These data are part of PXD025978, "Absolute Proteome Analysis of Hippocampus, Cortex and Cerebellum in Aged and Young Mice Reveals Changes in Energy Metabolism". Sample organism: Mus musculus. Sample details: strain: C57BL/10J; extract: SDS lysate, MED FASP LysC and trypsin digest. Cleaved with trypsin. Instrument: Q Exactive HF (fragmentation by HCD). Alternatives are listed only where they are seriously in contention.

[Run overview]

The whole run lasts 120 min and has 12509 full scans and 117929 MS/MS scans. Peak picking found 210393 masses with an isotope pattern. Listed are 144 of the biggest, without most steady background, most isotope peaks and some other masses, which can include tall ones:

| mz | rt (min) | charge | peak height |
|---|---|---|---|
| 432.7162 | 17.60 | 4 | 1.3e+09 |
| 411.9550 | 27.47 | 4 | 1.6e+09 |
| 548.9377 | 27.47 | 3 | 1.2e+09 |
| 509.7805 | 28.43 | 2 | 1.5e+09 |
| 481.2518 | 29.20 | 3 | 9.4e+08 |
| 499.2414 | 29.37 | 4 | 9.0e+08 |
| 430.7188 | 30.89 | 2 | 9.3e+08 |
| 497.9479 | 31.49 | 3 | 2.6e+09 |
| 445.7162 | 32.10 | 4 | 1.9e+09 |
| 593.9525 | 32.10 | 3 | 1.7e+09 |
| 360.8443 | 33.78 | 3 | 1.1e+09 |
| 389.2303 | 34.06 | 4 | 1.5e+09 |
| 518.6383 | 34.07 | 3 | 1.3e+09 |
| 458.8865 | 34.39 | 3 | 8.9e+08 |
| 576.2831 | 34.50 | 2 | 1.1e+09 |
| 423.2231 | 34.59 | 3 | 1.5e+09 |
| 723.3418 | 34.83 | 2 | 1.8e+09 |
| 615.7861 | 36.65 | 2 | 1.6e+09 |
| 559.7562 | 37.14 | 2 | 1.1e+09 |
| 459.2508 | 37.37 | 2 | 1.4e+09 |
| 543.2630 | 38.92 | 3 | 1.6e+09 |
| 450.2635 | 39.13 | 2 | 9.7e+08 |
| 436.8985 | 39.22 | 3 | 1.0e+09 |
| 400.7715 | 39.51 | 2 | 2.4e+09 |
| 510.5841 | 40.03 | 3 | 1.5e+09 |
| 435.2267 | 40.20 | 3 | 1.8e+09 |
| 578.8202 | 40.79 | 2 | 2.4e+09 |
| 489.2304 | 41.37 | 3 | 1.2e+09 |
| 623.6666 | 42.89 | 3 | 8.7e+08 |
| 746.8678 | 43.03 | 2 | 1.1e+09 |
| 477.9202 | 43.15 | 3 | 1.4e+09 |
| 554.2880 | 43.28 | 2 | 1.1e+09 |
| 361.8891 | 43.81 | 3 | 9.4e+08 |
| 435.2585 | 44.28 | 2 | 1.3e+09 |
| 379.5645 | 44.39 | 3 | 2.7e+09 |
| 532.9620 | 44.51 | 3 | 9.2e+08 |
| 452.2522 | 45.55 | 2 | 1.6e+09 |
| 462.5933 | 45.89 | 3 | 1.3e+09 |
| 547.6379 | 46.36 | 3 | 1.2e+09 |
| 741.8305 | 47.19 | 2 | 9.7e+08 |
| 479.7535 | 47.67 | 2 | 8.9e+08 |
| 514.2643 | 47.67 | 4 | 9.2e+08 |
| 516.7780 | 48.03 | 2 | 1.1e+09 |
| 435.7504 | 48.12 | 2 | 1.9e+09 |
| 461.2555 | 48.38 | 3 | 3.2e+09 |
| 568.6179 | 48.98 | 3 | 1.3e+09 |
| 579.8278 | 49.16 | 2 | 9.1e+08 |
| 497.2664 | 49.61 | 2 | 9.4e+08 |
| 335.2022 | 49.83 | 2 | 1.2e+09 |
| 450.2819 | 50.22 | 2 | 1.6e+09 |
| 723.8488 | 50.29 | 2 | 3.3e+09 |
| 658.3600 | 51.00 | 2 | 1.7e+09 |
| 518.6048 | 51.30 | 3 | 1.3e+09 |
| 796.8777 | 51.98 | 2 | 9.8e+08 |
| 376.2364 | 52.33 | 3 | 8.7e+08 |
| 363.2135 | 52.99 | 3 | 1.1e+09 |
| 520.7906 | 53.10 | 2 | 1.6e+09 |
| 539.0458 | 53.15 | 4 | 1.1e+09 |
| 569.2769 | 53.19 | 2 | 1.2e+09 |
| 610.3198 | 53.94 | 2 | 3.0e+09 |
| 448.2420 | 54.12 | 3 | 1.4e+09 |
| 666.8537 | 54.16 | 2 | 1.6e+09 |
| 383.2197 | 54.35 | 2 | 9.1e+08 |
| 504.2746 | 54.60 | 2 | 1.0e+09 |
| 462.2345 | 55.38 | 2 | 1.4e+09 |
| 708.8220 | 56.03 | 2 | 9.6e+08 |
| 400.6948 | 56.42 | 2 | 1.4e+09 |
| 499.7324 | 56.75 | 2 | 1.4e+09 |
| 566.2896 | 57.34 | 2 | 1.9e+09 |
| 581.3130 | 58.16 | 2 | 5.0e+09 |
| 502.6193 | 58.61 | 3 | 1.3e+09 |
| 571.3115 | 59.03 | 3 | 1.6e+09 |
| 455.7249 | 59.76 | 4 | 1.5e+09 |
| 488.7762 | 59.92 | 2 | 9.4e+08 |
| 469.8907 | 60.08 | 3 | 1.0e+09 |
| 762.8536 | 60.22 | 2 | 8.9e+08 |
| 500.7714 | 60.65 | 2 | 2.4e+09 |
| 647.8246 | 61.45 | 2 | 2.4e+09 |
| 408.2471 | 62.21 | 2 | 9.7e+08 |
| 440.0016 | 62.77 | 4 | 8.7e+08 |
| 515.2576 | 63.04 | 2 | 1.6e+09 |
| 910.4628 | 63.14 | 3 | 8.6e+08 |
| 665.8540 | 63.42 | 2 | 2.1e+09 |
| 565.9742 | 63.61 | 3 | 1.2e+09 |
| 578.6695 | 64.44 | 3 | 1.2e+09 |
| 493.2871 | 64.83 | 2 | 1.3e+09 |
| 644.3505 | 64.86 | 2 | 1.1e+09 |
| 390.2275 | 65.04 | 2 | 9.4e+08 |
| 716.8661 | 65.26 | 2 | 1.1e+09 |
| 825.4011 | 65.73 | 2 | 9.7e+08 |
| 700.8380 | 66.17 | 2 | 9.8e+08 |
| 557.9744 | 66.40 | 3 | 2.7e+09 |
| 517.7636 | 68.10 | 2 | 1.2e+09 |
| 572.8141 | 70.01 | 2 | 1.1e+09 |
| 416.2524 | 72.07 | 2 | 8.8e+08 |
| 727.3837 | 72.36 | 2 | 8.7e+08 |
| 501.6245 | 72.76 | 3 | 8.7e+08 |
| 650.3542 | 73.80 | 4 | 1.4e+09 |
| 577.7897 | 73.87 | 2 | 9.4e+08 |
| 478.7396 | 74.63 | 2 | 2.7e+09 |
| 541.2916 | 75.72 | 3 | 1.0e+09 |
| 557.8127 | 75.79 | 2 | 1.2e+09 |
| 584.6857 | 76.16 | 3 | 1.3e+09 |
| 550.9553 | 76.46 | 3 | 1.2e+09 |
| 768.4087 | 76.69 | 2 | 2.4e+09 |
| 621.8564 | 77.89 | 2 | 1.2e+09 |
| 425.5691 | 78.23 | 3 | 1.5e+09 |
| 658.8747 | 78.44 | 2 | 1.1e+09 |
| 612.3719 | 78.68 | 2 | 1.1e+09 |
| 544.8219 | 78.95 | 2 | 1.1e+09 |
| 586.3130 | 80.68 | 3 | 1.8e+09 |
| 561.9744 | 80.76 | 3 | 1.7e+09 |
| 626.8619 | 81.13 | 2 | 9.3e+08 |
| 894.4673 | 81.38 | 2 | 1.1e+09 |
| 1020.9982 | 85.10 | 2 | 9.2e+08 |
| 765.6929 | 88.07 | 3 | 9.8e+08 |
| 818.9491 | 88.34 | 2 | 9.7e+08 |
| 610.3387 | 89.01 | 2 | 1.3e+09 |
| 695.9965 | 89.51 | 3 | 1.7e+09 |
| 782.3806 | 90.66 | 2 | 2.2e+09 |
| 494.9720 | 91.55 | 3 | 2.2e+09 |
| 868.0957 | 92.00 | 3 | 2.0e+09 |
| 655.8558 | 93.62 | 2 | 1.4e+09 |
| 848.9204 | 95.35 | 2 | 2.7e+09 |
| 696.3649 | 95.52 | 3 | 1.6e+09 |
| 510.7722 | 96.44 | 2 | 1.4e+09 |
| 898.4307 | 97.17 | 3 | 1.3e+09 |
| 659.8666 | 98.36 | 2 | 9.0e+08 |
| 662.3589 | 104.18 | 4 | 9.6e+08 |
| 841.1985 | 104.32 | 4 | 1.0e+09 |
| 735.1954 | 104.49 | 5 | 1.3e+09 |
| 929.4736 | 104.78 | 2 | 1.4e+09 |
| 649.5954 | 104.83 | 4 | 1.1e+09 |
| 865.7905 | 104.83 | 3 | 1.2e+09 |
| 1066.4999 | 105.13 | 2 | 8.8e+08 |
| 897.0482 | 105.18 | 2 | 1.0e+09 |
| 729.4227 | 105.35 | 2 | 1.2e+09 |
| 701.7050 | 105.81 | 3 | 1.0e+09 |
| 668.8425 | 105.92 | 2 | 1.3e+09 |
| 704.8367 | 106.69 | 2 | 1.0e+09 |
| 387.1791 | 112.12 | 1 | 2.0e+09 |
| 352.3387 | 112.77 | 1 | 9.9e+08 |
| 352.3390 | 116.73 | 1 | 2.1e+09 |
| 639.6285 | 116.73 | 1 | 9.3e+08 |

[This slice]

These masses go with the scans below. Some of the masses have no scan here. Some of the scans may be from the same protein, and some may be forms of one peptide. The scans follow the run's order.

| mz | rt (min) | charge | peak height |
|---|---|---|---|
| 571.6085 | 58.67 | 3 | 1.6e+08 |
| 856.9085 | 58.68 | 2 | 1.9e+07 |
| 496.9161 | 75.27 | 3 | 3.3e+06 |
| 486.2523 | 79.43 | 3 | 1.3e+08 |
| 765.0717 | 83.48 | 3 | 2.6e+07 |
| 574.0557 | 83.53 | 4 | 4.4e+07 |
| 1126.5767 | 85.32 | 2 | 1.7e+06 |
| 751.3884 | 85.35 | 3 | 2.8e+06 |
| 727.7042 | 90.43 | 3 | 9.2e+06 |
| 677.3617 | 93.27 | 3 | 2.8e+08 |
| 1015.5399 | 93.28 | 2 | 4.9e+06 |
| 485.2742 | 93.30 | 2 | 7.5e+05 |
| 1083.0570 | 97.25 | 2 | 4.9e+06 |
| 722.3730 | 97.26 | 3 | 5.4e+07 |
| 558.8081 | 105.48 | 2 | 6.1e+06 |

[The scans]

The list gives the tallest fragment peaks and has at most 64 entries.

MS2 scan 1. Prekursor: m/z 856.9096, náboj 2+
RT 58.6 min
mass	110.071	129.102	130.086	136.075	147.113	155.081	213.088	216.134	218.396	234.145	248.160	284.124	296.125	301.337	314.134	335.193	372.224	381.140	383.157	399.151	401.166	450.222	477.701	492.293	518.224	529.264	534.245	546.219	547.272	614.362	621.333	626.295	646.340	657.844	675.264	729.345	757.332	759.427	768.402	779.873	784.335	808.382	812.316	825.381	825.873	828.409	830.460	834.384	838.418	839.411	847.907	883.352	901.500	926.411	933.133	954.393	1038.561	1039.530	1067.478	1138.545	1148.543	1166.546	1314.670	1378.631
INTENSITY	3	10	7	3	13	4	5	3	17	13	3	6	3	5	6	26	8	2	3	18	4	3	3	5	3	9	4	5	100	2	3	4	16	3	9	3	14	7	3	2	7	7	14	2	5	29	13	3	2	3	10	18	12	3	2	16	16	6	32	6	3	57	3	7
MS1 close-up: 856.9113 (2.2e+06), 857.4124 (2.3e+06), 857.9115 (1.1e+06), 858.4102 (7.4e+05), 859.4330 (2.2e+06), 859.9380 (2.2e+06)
Interpretation: PGEDFEHAALVPDTSK
Estimated probability: 99%
Also possible: -
Source protein: Microtubule-associated protein 2 (Map2, P20357)
Marked peaks: {"110.071": "immonium H", "129.102": "y1-H2O", "130.086": "y1-NH3", "147.113": "y1", "155.081": "b2", "213.088": "internal-PD", "216.134": "y2-H2O", "234.145": "y2", "284.124": "b3", "296.125": "internal-PDT-H2O", "314.134": "internal-PDT", "335.193": "y3", "381.140": "b4-H2O", "399.151": "b4", "401.166": "internal-PDTS", "450.222": "y4", "477.701": "b9^2+", "518.224": "a5", "529.264": "y5-H2O", "534.245": "b10^2+", "546.219": "b5", "547.272": "y5", "646.340": "y6", "657.844": "y12^2+", "675.264": "b6", "759.427": "y7", "779.873": "y14^2+", "808.382": "y15^2+", "812.316": "b7", "830.460": "y8", "847.907": "prec-H2O^2+", "883.352": "b8", "901.500": "y9", "954.393": "b9", "1038.561": "y10", "1067.478": "b10", "1138.545": "a11", "1148.543": "b11-H2O", "1166.546": "b11", "1314.670": "y12", "1378.631": "b13"}

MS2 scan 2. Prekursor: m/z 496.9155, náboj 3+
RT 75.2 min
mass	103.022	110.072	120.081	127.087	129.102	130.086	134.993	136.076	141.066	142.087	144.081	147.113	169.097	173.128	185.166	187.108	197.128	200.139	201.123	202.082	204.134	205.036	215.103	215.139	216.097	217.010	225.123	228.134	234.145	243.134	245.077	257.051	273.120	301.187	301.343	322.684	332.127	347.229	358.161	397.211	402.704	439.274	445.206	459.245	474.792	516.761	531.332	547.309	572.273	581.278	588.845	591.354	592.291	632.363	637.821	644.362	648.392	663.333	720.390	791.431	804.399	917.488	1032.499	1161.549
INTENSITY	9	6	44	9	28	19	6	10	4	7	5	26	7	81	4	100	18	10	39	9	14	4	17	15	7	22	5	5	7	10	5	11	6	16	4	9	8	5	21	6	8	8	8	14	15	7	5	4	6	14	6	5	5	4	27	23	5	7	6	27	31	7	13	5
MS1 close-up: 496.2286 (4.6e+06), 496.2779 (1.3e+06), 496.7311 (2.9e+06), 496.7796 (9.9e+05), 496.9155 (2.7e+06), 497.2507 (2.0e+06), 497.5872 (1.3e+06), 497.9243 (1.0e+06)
Interpretation: DVLEDIPRW[Dioxidation]EGK
Estimated probability: 85%
Also possible: none of these (prob. 15%)
Source protein: Microtubule-associated protein 2 (Map2, P20357)
Marked peaks: {"129.102": "y1-H2O", "130.086": "y1-NH3", "147.113": "y1", "187.108": "a2", "204.134": "y2", "215.103": "b2", "358.161": "internal-LED", "402.704": "y6^2+", "459.245": "y7^2+", "516.761": "y8^2+", "572.273": "y9-H2O^2+", "581.278": "y9^2+", "637.821": "y10^2+", "804.399": "y6", "917.488": "y7", "1032.499": "y8", "1161.549": "y9"}

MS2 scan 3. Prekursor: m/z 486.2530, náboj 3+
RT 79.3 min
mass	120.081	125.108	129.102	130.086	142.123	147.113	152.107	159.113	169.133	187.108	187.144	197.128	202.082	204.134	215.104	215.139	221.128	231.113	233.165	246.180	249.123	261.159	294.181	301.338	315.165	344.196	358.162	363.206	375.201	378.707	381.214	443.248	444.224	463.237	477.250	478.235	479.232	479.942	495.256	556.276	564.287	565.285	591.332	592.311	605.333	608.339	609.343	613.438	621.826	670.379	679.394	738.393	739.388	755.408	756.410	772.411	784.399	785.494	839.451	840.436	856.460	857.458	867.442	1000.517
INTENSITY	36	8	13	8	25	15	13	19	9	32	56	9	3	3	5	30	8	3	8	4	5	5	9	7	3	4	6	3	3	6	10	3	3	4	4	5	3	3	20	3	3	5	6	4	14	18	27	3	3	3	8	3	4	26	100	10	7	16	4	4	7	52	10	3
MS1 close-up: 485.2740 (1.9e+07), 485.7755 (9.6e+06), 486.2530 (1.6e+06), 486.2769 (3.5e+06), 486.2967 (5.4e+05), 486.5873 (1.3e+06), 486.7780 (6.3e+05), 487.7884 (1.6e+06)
Relative to scan 2, the neutral mass is about 31.99 Da lighter. The peaks in common include that scan's b2, y1 and y2. Shifted by that mass, divided by the ion's charge: that scan's y6 to 772.411, y7^2+ to 443.248, y8 to 1000.517, y9^2+ to 565.285, y10^2+ to 621.826.
Interpretation: DVLEDIPRWEGK
Estimated probability: 90%
Also possible: -
Source protein: Microtubule-associated protein 2 (Map2, P20357)
Marked peaks: {"129.102": "y1-H2O", "130.086": "y1-NH3", "147.113": "y1", "187.108": "a2", "204.134": "y2", "215.104": "b2", "315.165": "y3-H2O", "443.248": "y7^2+", "556.276": "y9-H2O^2+", "565.285": "y9^2+", "621.826": "y10^2+", "772.411": "y6", "1000.517": "y8"}
Probably mixed in: LTFLNSFK, 2+, precursor 485.27. Ions: b2 215.139, y2 294.181, y3 381.214, y4 495.256, y5 608.339, y6 755.408, y7 856.460

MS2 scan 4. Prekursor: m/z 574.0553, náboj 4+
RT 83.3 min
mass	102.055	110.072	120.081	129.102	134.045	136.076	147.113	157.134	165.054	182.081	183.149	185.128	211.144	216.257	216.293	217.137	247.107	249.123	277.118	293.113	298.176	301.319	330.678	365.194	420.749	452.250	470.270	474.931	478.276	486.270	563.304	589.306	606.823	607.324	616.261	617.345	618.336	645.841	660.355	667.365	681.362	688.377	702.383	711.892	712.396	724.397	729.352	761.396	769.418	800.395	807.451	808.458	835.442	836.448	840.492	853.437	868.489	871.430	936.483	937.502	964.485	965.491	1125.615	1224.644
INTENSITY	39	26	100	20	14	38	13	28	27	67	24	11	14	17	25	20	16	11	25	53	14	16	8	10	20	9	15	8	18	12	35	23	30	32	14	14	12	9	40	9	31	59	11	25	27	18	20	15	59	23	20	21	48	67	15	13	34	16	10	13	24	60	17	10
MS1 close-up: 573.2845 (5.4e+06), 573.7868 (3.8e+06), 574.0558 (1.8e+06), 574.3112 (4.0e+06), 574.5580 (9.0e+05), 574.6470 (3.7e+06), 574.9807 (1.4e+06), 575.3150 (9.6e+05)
Interpretation: KDEWGLAAPISPGPLTPMREK
Estimated probability: 99%
Also possible: -
Source protein: Microtubule-associated protein 2 (Map2, P20357)
Marked peaks: {"102.055": "immonium E", "129.102": "y1-H2O", "147.113": "y1", "330.678": "y5^2+", "474.931": "y13^3+", "486.270": "y8^2+", "606.823": "y11^2+", "607.324": "y11^2+ isotope", "660.355": "y5", "711.892": "y13^2+", "712.396": "y13^2+ isotope", "729.352": "b6", "761.396": "y6", "800.395": "b7", "871.430": "b8", "1125.615": "y10"}

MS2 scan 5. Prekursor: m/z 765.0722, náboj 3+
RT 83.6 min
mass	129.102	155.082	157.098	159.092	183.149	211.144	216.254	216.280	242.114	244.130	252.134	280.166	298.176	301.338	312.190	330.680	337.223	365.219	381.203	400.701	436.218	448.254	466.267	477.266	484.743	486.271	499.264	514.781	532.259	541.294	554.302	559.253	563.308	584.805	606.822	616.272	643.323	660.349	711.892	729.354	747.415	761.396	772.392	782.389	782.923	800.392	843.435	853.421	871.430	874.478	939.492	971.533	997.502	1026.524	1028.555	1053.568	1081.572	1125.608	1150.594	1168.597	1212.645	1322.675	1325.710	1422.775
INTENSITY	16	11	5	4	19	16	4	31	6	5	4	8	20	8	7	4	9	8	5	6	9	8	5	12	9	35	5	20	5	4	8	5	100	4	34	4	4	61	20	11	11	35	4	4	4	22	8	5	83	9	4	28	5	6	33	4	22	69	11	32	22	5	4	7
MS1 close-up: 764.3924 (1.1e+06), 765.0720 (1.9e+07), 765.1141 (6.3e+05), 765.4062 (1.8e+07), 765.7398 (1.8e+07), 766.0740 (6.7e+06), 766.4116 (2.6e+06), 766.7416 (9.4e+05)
Same neutral mass as scan 4, at another charge and at about the same time. Recurring here: scan 4's b8, y5, y5^2+, y6, y8^2+, y10, y11^2+ and y13^2+.
Interpretation: KDEWGLAAPISPGPLTPMREK
Estimated probability: 99%
Also possible: -
Source protein: Microtubule-associated protein 2 (Map2, P20357)
Marked peaks: {"129.102": "y1-H2O", "155.082": "internal-PG", "159.092": "immonium W", "183.149": "internal-PI-CO", "211.144": "internal-PI", "242.114": "internal-SPG", "244.130": "b2", "252.134": "internal-PGP", "280.166": "internal-PIS-H2O", "298.176": "internal-PIS", "312.190": "internal-PLT", "330.680": "y5^2+", "365.219": "internal-PGPL", "381.203": "y6^2+", "400.701": "b7^2+", "436.218": "b8^2+", "466.267": "internal-PGPLT", "477.266": "y8-H2O^2+", "484.743": "b9^2+", "486.271": "y8^2+", "514.781": "y9^2+", "541.294": "b10^2+", "554.302": "y10-H2O^2+", "559.253": "b4", "584.805": "b11^2+", "606.822": "y11^2+", "616.272": "b5", "643.323": "y5-NH3", "660.349": "y5", "711.892": "y13^2+", "729.354": "b6", "747.415": "y14^2+", "761.396": "y6", "782.389": "b7-H2O", "782.923": "y15^2+", "800.392": "b7", "843.435": "a8", "853.421": "b8-H2O", "871.430": "b8", "874.478": "y7", "971.533": "y8", "1028.555": "y9", "1053.568": "a10", "1081.572": "b10", "1125.608": "y10", "1150.594": "b11-H2O", "1168.597": "b11", "1212.645": "y11", "1322.675": "b13", "1325.710": "y12", "1422.775": "y13"}

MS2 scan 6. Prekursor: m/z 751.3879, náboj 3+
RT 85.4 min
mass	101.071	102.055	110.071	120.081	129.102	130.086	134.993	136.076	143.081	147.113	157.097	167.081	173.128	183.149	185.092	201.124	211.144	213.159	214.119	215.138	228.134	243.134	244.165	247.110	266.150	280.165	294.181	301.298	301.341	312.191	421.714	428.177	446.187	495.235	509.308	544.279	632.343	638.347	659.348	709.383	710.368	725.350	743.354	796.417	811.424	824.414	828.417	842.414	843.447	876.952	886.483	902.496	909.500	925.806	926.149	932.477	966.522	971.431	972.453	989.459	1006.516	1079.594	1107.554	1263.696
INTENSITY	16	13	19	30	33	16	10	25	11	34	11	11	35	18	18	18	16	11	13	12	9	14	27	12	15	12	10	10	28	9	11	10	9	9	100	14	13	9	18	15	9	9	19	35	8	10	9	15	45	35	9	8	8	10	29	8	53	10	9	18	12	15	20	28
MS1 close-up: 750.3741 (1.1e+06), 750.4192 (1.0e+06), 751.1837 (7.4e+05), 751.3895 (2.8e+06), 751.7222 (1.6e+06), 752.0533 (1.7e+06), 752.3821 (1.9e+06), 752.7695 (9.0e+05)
Interpretation: QSTEPSIVM[Oxidation]PSIGLSAEPPAPK
Estimated probability: 99%
Also possible: -
Source protein: Microtubule-associated protein 2 (Map2, P20357)
Marked peaks: {"101.071": "a1", "102.055": "immonium E", "129.102": "y1-H2O", "130.086": "y1-NH3", "147.113": "y1", "157.097": "internal-PS-CO", "167.081": "internal-PS-H2O", "173.128": "internal-SI-CO", "185.092": "internal-PS", "201.124": "internal-SI", "213.159": "internal-IV", "244.165": "y2", "247.110": "internal-VM[Oxidation]", "266.150": "internal-PPA", "428.177": "b4-H2O", "446.187": "b4", "509.308": "y5", "544.279": "internal-PSIVM[Oxidation]", "632.343": "y13^2+", "638.347": "y6", "709.383": "y7", "725.350": "b7-H2O", "743.354": "b7", "796.417": "y8", "824.414": "b8-H2O", "842.414": "b8", "909.500": "y9", "966.522": "y10", "971.431": "b9-H2O", "989.459": "b9", "1079.594": "y11", "1263.696": "y13"}

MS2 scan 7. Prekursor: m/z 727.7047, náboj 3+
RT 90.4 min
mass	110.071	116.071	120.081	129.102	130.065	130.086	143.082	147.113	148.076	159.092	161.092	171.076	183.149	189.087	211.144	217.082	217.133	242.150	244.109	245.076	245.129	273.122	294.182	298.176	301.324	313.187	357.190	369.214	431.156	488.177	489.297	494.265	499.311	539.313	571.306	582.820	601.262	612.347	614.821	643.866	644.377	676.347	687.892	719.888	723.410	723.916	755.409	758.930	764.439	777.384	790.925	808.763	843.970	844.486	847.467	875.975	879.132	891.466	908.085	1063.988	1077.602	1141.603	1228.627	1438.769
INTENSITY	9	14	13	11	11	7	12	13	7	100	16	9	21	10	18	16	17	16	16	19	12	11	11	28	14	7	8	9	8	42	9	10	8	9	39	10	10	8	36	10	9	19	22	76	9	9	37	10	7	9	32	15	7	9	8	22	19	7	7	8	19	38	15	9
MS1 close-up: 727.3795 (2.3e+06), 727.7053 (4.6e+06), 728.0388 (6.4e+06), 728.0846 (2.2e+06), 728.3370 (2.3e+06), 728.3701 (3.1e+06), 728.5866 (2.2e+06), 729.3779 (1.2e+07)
Interpretation: DEWGLAAPISPGPLTPM[Oxidation]REK
Estimated probability: 99%
Also possible: -
Source protein: Microtubule-associated protein 2 (Map2, P20357)
Marked peaks: {"129.102": "y1-H2O", "130.086": "y1-NH3", "143.082": "internal-AA", "147.113": "y1", "159.092": "immonium W", "183.149": "internal-PI-CO", "211.144": "internal-PI", "217.082": "a2", "242.150": "internal-GLA", "244.109": "internal-WG", "245.076": "b2", "298.176": "internal-PIS", "313.187": "internal-GLAA", "357.190": "internal-WGL", "369.214": "internal-APIS", "431.156": "b3", "488.177": "b4", "494.265": "y8^2+", "571.306": "y10^2+", "582.820": "y11-CH4SO^2+", "601.262": "b5", "612.347": "y5-CH4SO", "614.821": "y11^2+", "676.347": "y5", "687.892": "y13-CH4SO^2+", "719.888": "y13^2+", "723.410": "y14-CH4SO^2+", "723.916": "y14-CH4SO^2+ isotope", "755.409": "y14^2+", "758.930": "y15-CH4SO^2+", "777.384": "y6", "790.925": "y15^2+", "847.467": "y16^2+", "875.975": "y17^2+", "1077.602": "y10-CH4SO", "1141.603": "y10", "1228.627": "y11", "1438.769": "y13"}

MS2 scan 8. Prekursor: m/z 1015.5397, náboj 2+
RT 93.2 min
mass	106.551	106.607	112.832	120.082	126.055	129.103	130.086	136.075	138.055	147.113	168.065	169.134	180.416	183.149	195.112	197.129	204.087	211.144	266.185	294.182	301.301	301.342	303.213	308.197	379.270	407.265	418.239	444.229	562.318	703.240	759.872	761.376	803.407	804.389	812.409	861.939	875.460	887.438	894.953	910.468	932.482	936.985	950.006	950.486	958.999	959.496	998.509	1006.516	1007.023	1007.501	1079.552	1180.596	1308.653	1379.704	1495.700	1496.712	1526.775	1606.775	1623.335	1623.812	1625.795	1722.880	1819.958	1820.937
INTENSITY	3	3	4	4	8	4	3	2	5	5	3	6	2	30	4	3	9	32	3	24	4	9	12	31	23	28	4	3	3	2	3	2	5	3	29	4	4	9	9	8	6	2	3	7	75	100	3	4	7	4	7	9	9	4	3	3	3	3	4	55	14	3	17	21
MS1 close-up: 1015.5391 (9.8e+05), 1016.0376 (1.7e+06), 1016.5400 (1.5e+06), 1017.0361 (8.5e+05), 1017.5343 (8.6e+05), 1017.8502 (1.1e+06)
Interpretation: LPPVPFAQTFGTNLEDRK
Estimated probability: 99%
Also possible: -
Source protein: Microtubule-associated protein 2 (Map2, P20357)
Marked peaks: {"120.082": "immonium F", "129.103": "y1-H2O", "130.086": "y1-NH3", "147.113": "y1", "169.134": "internal-PV-CO", "183.149": "a2", "195.112": "internal-PP", "197.129": "internal-PV", "211.144": "b2", "294.182": "internal-PPV", "303.213": "y2", "308.197": "b3", "379.270": "a4", "407.265": "b4", "418.239": "y3", "803.407": "y14-H2O^2+", "812.409": "y14^2+", "861.939": "y15^2+", "875.460": "y7", "910.468": "y16^2+", "932.482": "y8", "950.006": "y17-H2O^2+", "950.486": "y17-NH3^2+", "958.999": "y17^2+", "959.496": "y17^2+ isotope", "1007.023": "prec-NH3^2+", "1079.552": "y9", "1180.596": "y10", "1308.653": "y11", "1379.704": "y12", "1526.775": "y13", "1606.775": "y14-NH3", "1623.812": "y14", "1722.880": "y15", "1819.958": "y16"}

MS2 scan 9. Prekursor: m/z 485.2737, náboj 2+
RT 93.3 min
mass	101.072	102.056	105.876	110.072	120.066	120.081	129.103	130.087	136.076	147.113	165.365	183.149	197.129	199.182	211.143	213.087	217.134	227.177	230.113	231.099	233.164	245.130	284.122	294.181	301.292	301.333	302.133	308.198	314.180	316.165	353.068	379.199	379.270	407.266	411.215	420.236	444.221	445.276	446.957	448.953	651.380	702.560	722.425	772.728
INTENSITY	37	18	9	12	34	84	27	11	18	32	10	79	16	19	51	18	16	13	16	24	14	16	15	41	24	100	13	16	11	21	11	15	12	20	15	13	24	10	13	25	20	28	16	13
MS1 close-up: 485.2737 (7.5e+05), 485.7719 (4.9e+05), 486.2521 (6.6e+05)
Against scan 8, this peptide measures about 1060.53 Da lighter. The two peak together, so the shorter may have broken off the longer in the ion source. Recurring here: that scan's b2, b3 and b4. Shifted by that mass: that scan's y10 to 120.066 (y1 here).
Interpretation: LPPVPFAQT
Estimated probability: 99%
Also possible: -
Source protein: Microtubule-associated protein 2 (Map2, P20357)
Marked peaks: {"101.072": "immonium Q", "102.056": "y1-H2O", "120.066": "y1", "120.081": "immonium F", "183.149": "a2", "211.143": "b2", "230.113": "y2-H2O", "231.099": "y2-NH3", "294.181": "internal-PPV", "302.133": "y3-NH3", "308.198": "b3", "316.165": "internal-PFA", "379.270": "a4", "407.266": "b4", "722.425": "b7"}

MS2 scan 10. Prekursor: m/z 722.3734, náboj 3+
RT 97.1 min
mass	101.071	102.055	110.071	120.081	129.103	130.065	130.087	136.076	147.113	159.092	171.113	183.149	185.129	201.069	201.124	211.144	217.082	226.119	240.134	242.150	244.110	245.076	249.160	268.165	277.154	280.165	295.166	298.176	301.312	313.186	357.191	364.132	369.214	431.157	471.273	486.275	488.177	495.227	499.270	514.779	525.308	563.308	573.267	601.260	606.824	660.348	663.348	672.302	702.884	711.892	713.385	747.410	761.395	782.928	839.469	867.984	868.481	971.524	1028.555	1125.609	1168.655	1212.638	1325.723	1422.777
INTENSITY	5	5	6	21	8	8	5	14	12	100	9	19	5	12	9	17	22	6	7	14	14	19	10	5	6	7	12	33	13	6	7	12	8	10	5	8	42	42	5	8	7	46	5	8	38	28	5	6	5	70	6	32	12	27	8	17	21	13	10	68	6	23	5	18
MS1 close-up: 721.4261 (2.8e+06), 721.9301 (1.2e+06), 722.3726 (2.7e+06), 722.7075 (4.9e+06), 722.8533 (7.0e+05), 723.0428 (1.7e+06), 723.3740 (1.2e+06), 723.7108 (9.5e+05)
Compared with scan 7, this peptide measures about 15.99 Da lighter. Recurring here: scan 7's b2, b3, b4, b5 and y1. Shifted by that mass, divided by the ion's charge: that scan's y5 to 660.348, y6 to 761.395, y8^2+ to 486.275, y10 to 1125.609, y10^2+ to 563.308.
Interpretation: DEWGLAAPISPGPLTPMREK
Estimated probability: 99%
Also possible: -
Source protein: Microtubule-associated protein 2 (Map2, P20357)
Marked peaks: {"102.055": "immonium E", "129.103": "y1-H2O", "130.087": "y1-NH3", "147.113": "y1", "159.092": "immonium W", "171.113": "internal-GL", "183.149": "internal-PI-CO", "185.129": "internal-LA", "201.124": "internal-IS", "211.144": "internal-PI", "217.082": "a2", "240.134": "internal-AAP", "242.150": "internal-GLA", "244.110": "internal-WG", "245.076": "b2", "268.165": "internal-GPL", "280.165": "internal-PIS-H2O", "298.176": "internal-PIS", "313.186": "internal-GLAA", "357.191": "internal-WGL", "369.214": "internal-APIS", "431.157": "b3", "486.275": "y8^2+", "488.177": "b4", "514.779": "y9^2+", "563.308": "y10^2+", "573.267": "a5", "601.260": "b5", "606.824": "y11^2+", "660.348": "y5", "672.302": "b6", "702.884": "y13-H2O^2+", "711.892": "y13^2+", "747.410": "y14^2+", "761.395": "y6", "782.928": "y15^2+", "839.469": "y16^2+", "867.984": "y17^2+", "868.481": "y17^2+ isotope", "1028.555": "y9", "1125.609": "y10", "1212.638": "y11", "1325.723": "y12", "1422.777": "y13"}

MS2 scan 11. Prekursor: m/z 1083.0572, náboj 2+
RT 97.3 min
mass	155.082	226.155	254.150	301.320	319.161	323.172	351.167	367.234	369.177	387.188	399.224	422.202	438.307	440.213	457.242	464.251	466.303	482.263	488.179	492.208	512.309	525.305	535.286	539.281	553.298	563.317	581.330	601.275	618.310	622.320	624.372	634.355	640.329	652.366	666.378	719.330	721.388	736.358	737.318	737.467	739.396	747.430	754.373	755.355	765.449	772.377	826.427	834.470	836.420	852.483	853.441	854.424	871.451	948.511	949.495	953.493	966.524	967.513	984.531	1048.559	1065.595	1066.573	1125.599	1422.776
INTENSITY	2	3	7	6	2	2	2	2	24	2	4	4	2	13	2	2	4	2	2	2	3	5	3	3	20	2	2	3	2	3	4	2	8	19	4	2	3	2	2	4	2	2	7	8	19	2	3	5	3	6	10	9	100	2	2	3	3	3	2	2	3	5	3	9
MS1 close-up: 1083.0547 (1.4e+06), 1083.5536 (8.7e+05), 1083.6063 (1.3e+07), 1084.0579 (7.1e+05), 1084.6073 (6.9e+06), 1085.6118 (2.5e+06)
The same neutral mass as scan 10, in a different charge state and at about the same time. The peaks in common include scan 10's b4, y10, y10^2+ and y13.
Interpretation: DEWGLAAPISPGPLTPMREK
Estimated probability: 60%
Also possible: none of these (prob. 40%)
Source protein: Microtubule-associated protein 2 (Map2, P20357), if the peptide is right
Marked peaks: {"488.179": "b4", "563.317": "y10^2+", "1125.599": "y10", "1422.776": "y13"}

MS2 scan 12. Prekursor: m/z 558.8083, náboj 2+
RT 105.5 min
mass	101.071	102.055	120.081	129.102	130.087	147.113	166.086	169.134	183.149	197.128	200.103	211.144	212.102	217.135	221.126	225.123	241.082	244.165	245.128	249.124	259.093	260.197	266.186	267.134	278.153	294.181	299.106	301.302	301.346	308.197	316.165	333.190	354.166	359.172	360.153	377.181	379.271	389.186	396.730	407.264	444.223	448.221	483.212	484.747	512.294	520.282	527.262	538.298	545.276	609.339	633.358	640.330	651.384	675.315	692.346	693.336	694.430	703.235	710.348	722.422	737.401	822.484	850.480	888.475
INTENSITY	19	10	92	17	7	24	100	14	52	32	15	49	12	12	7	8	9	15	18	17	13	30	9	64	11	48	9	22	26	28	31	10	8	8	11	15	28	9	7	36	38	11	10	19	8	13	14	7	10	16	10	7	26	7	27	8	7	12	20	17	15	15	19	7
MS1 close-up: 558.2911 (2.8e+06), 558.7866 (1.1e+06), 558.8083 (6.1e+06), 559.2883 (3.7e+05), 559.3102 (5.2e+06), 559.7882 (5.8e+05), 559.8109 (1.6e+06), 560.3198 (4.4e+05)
Compared with scan 9, the neutral mass is about 147.07 Da heavier. The peaks in common include scan 9's b2, b3, b4 and b7. Moved by the same mass: that scan's y1 to 267.134 (y2 here).
Interpretation: LPPVPFAQTF
Estimated probability: 99%
Also possible: -
Source protein: Microtubule-associated protein 2 (Map2, P20357)
Marked peaks: {"101.071": "immonium Q", "120.081": "immonium F", "166.086": "y1", "169.134": "internal-PV-CO", "183.149": "a2", "197.128": "internal-PV", "200.103": "internal-AQ", "211.144": "b2", "217.135": "internal-PF-CO", "245.128": "internal-PF", "249.124": "y2-H2O", "267.134": "y2", "294.181": "internal-PPV", "308.197": "b3", "316.165": "internal-PFA", "377.181": "y3-H2O", "379.271": "a4", "407.264": "b4", "444.223": "internal-PFAQ", "448.221": "y4-H2O", "538.298": "internal-PPVPF", "609.339": "internal-PPVPFA", "651.384": "b6", "694.430": "a7", "710.348": "y6", "722.422": "b7", "822.484": "a8", "850.480": "b8"}

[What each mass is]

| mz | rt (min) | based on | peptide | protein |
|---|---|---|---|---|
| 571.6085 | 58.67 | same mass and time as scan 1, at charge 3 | PGEDFEHAALVPDTSK | Map2 |
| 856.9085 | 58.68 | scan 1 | PGEDFEHAALVPDTSK | Map2 |
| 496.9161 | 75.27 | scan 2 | DVLEDIPRW[Dioxidation]EGK | Map2 |
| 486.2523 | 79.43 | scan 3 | DVLEDIPRWEGK | Map2 |
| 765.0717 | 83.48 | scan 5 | KDEWGLAAPISPGPLTPMREK | Map2 |
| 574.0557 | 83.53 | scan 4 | KDEWGLAAPISPGPLTPMREK | Map2 |
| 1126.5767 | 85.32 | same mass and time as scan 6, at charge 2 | QSTEPSIVM[Oxidation]PSIGLSAEPPAPK | Map2 |
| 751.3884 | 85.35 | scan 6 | QSTEPSIVM[Oxidation]PSIGLSAEPPAPK | Map2 |
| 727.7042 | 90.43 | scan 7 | DEWGLAAPISPGPLTPM[Oxidation]REK | Map2 |
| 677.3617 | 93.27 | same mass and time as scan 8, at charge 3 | LPPVPFAQTFGTNLEDRK | Map2 |
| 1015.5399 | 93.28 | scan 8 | LPPVPFAQTFGTNLEDRK | Map2 |
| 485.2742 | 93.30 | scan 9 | LPPVPFAQT | Map2 |
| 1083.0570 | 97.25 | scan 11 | DEWGLAAPISPGPLTPMREK (uncertain) | Map2, if the peptide is right |
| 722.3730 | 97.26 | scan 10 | DEWGLAAPISPGPLTPMREK | Map2 |
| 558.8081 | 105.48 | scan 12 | LPPVPFAQTF | Map2 |

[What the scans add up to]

- Scans 1, 2, 3, 4, 5, 6, 7, 8, 9, 10 and 12: 8 peptides of Microtubule-associated protein 2 (Map2, P20357). These scans cover residues 188-203, 219-258 and 273-305 of its 1828 residues. Scan 11 may belong here too.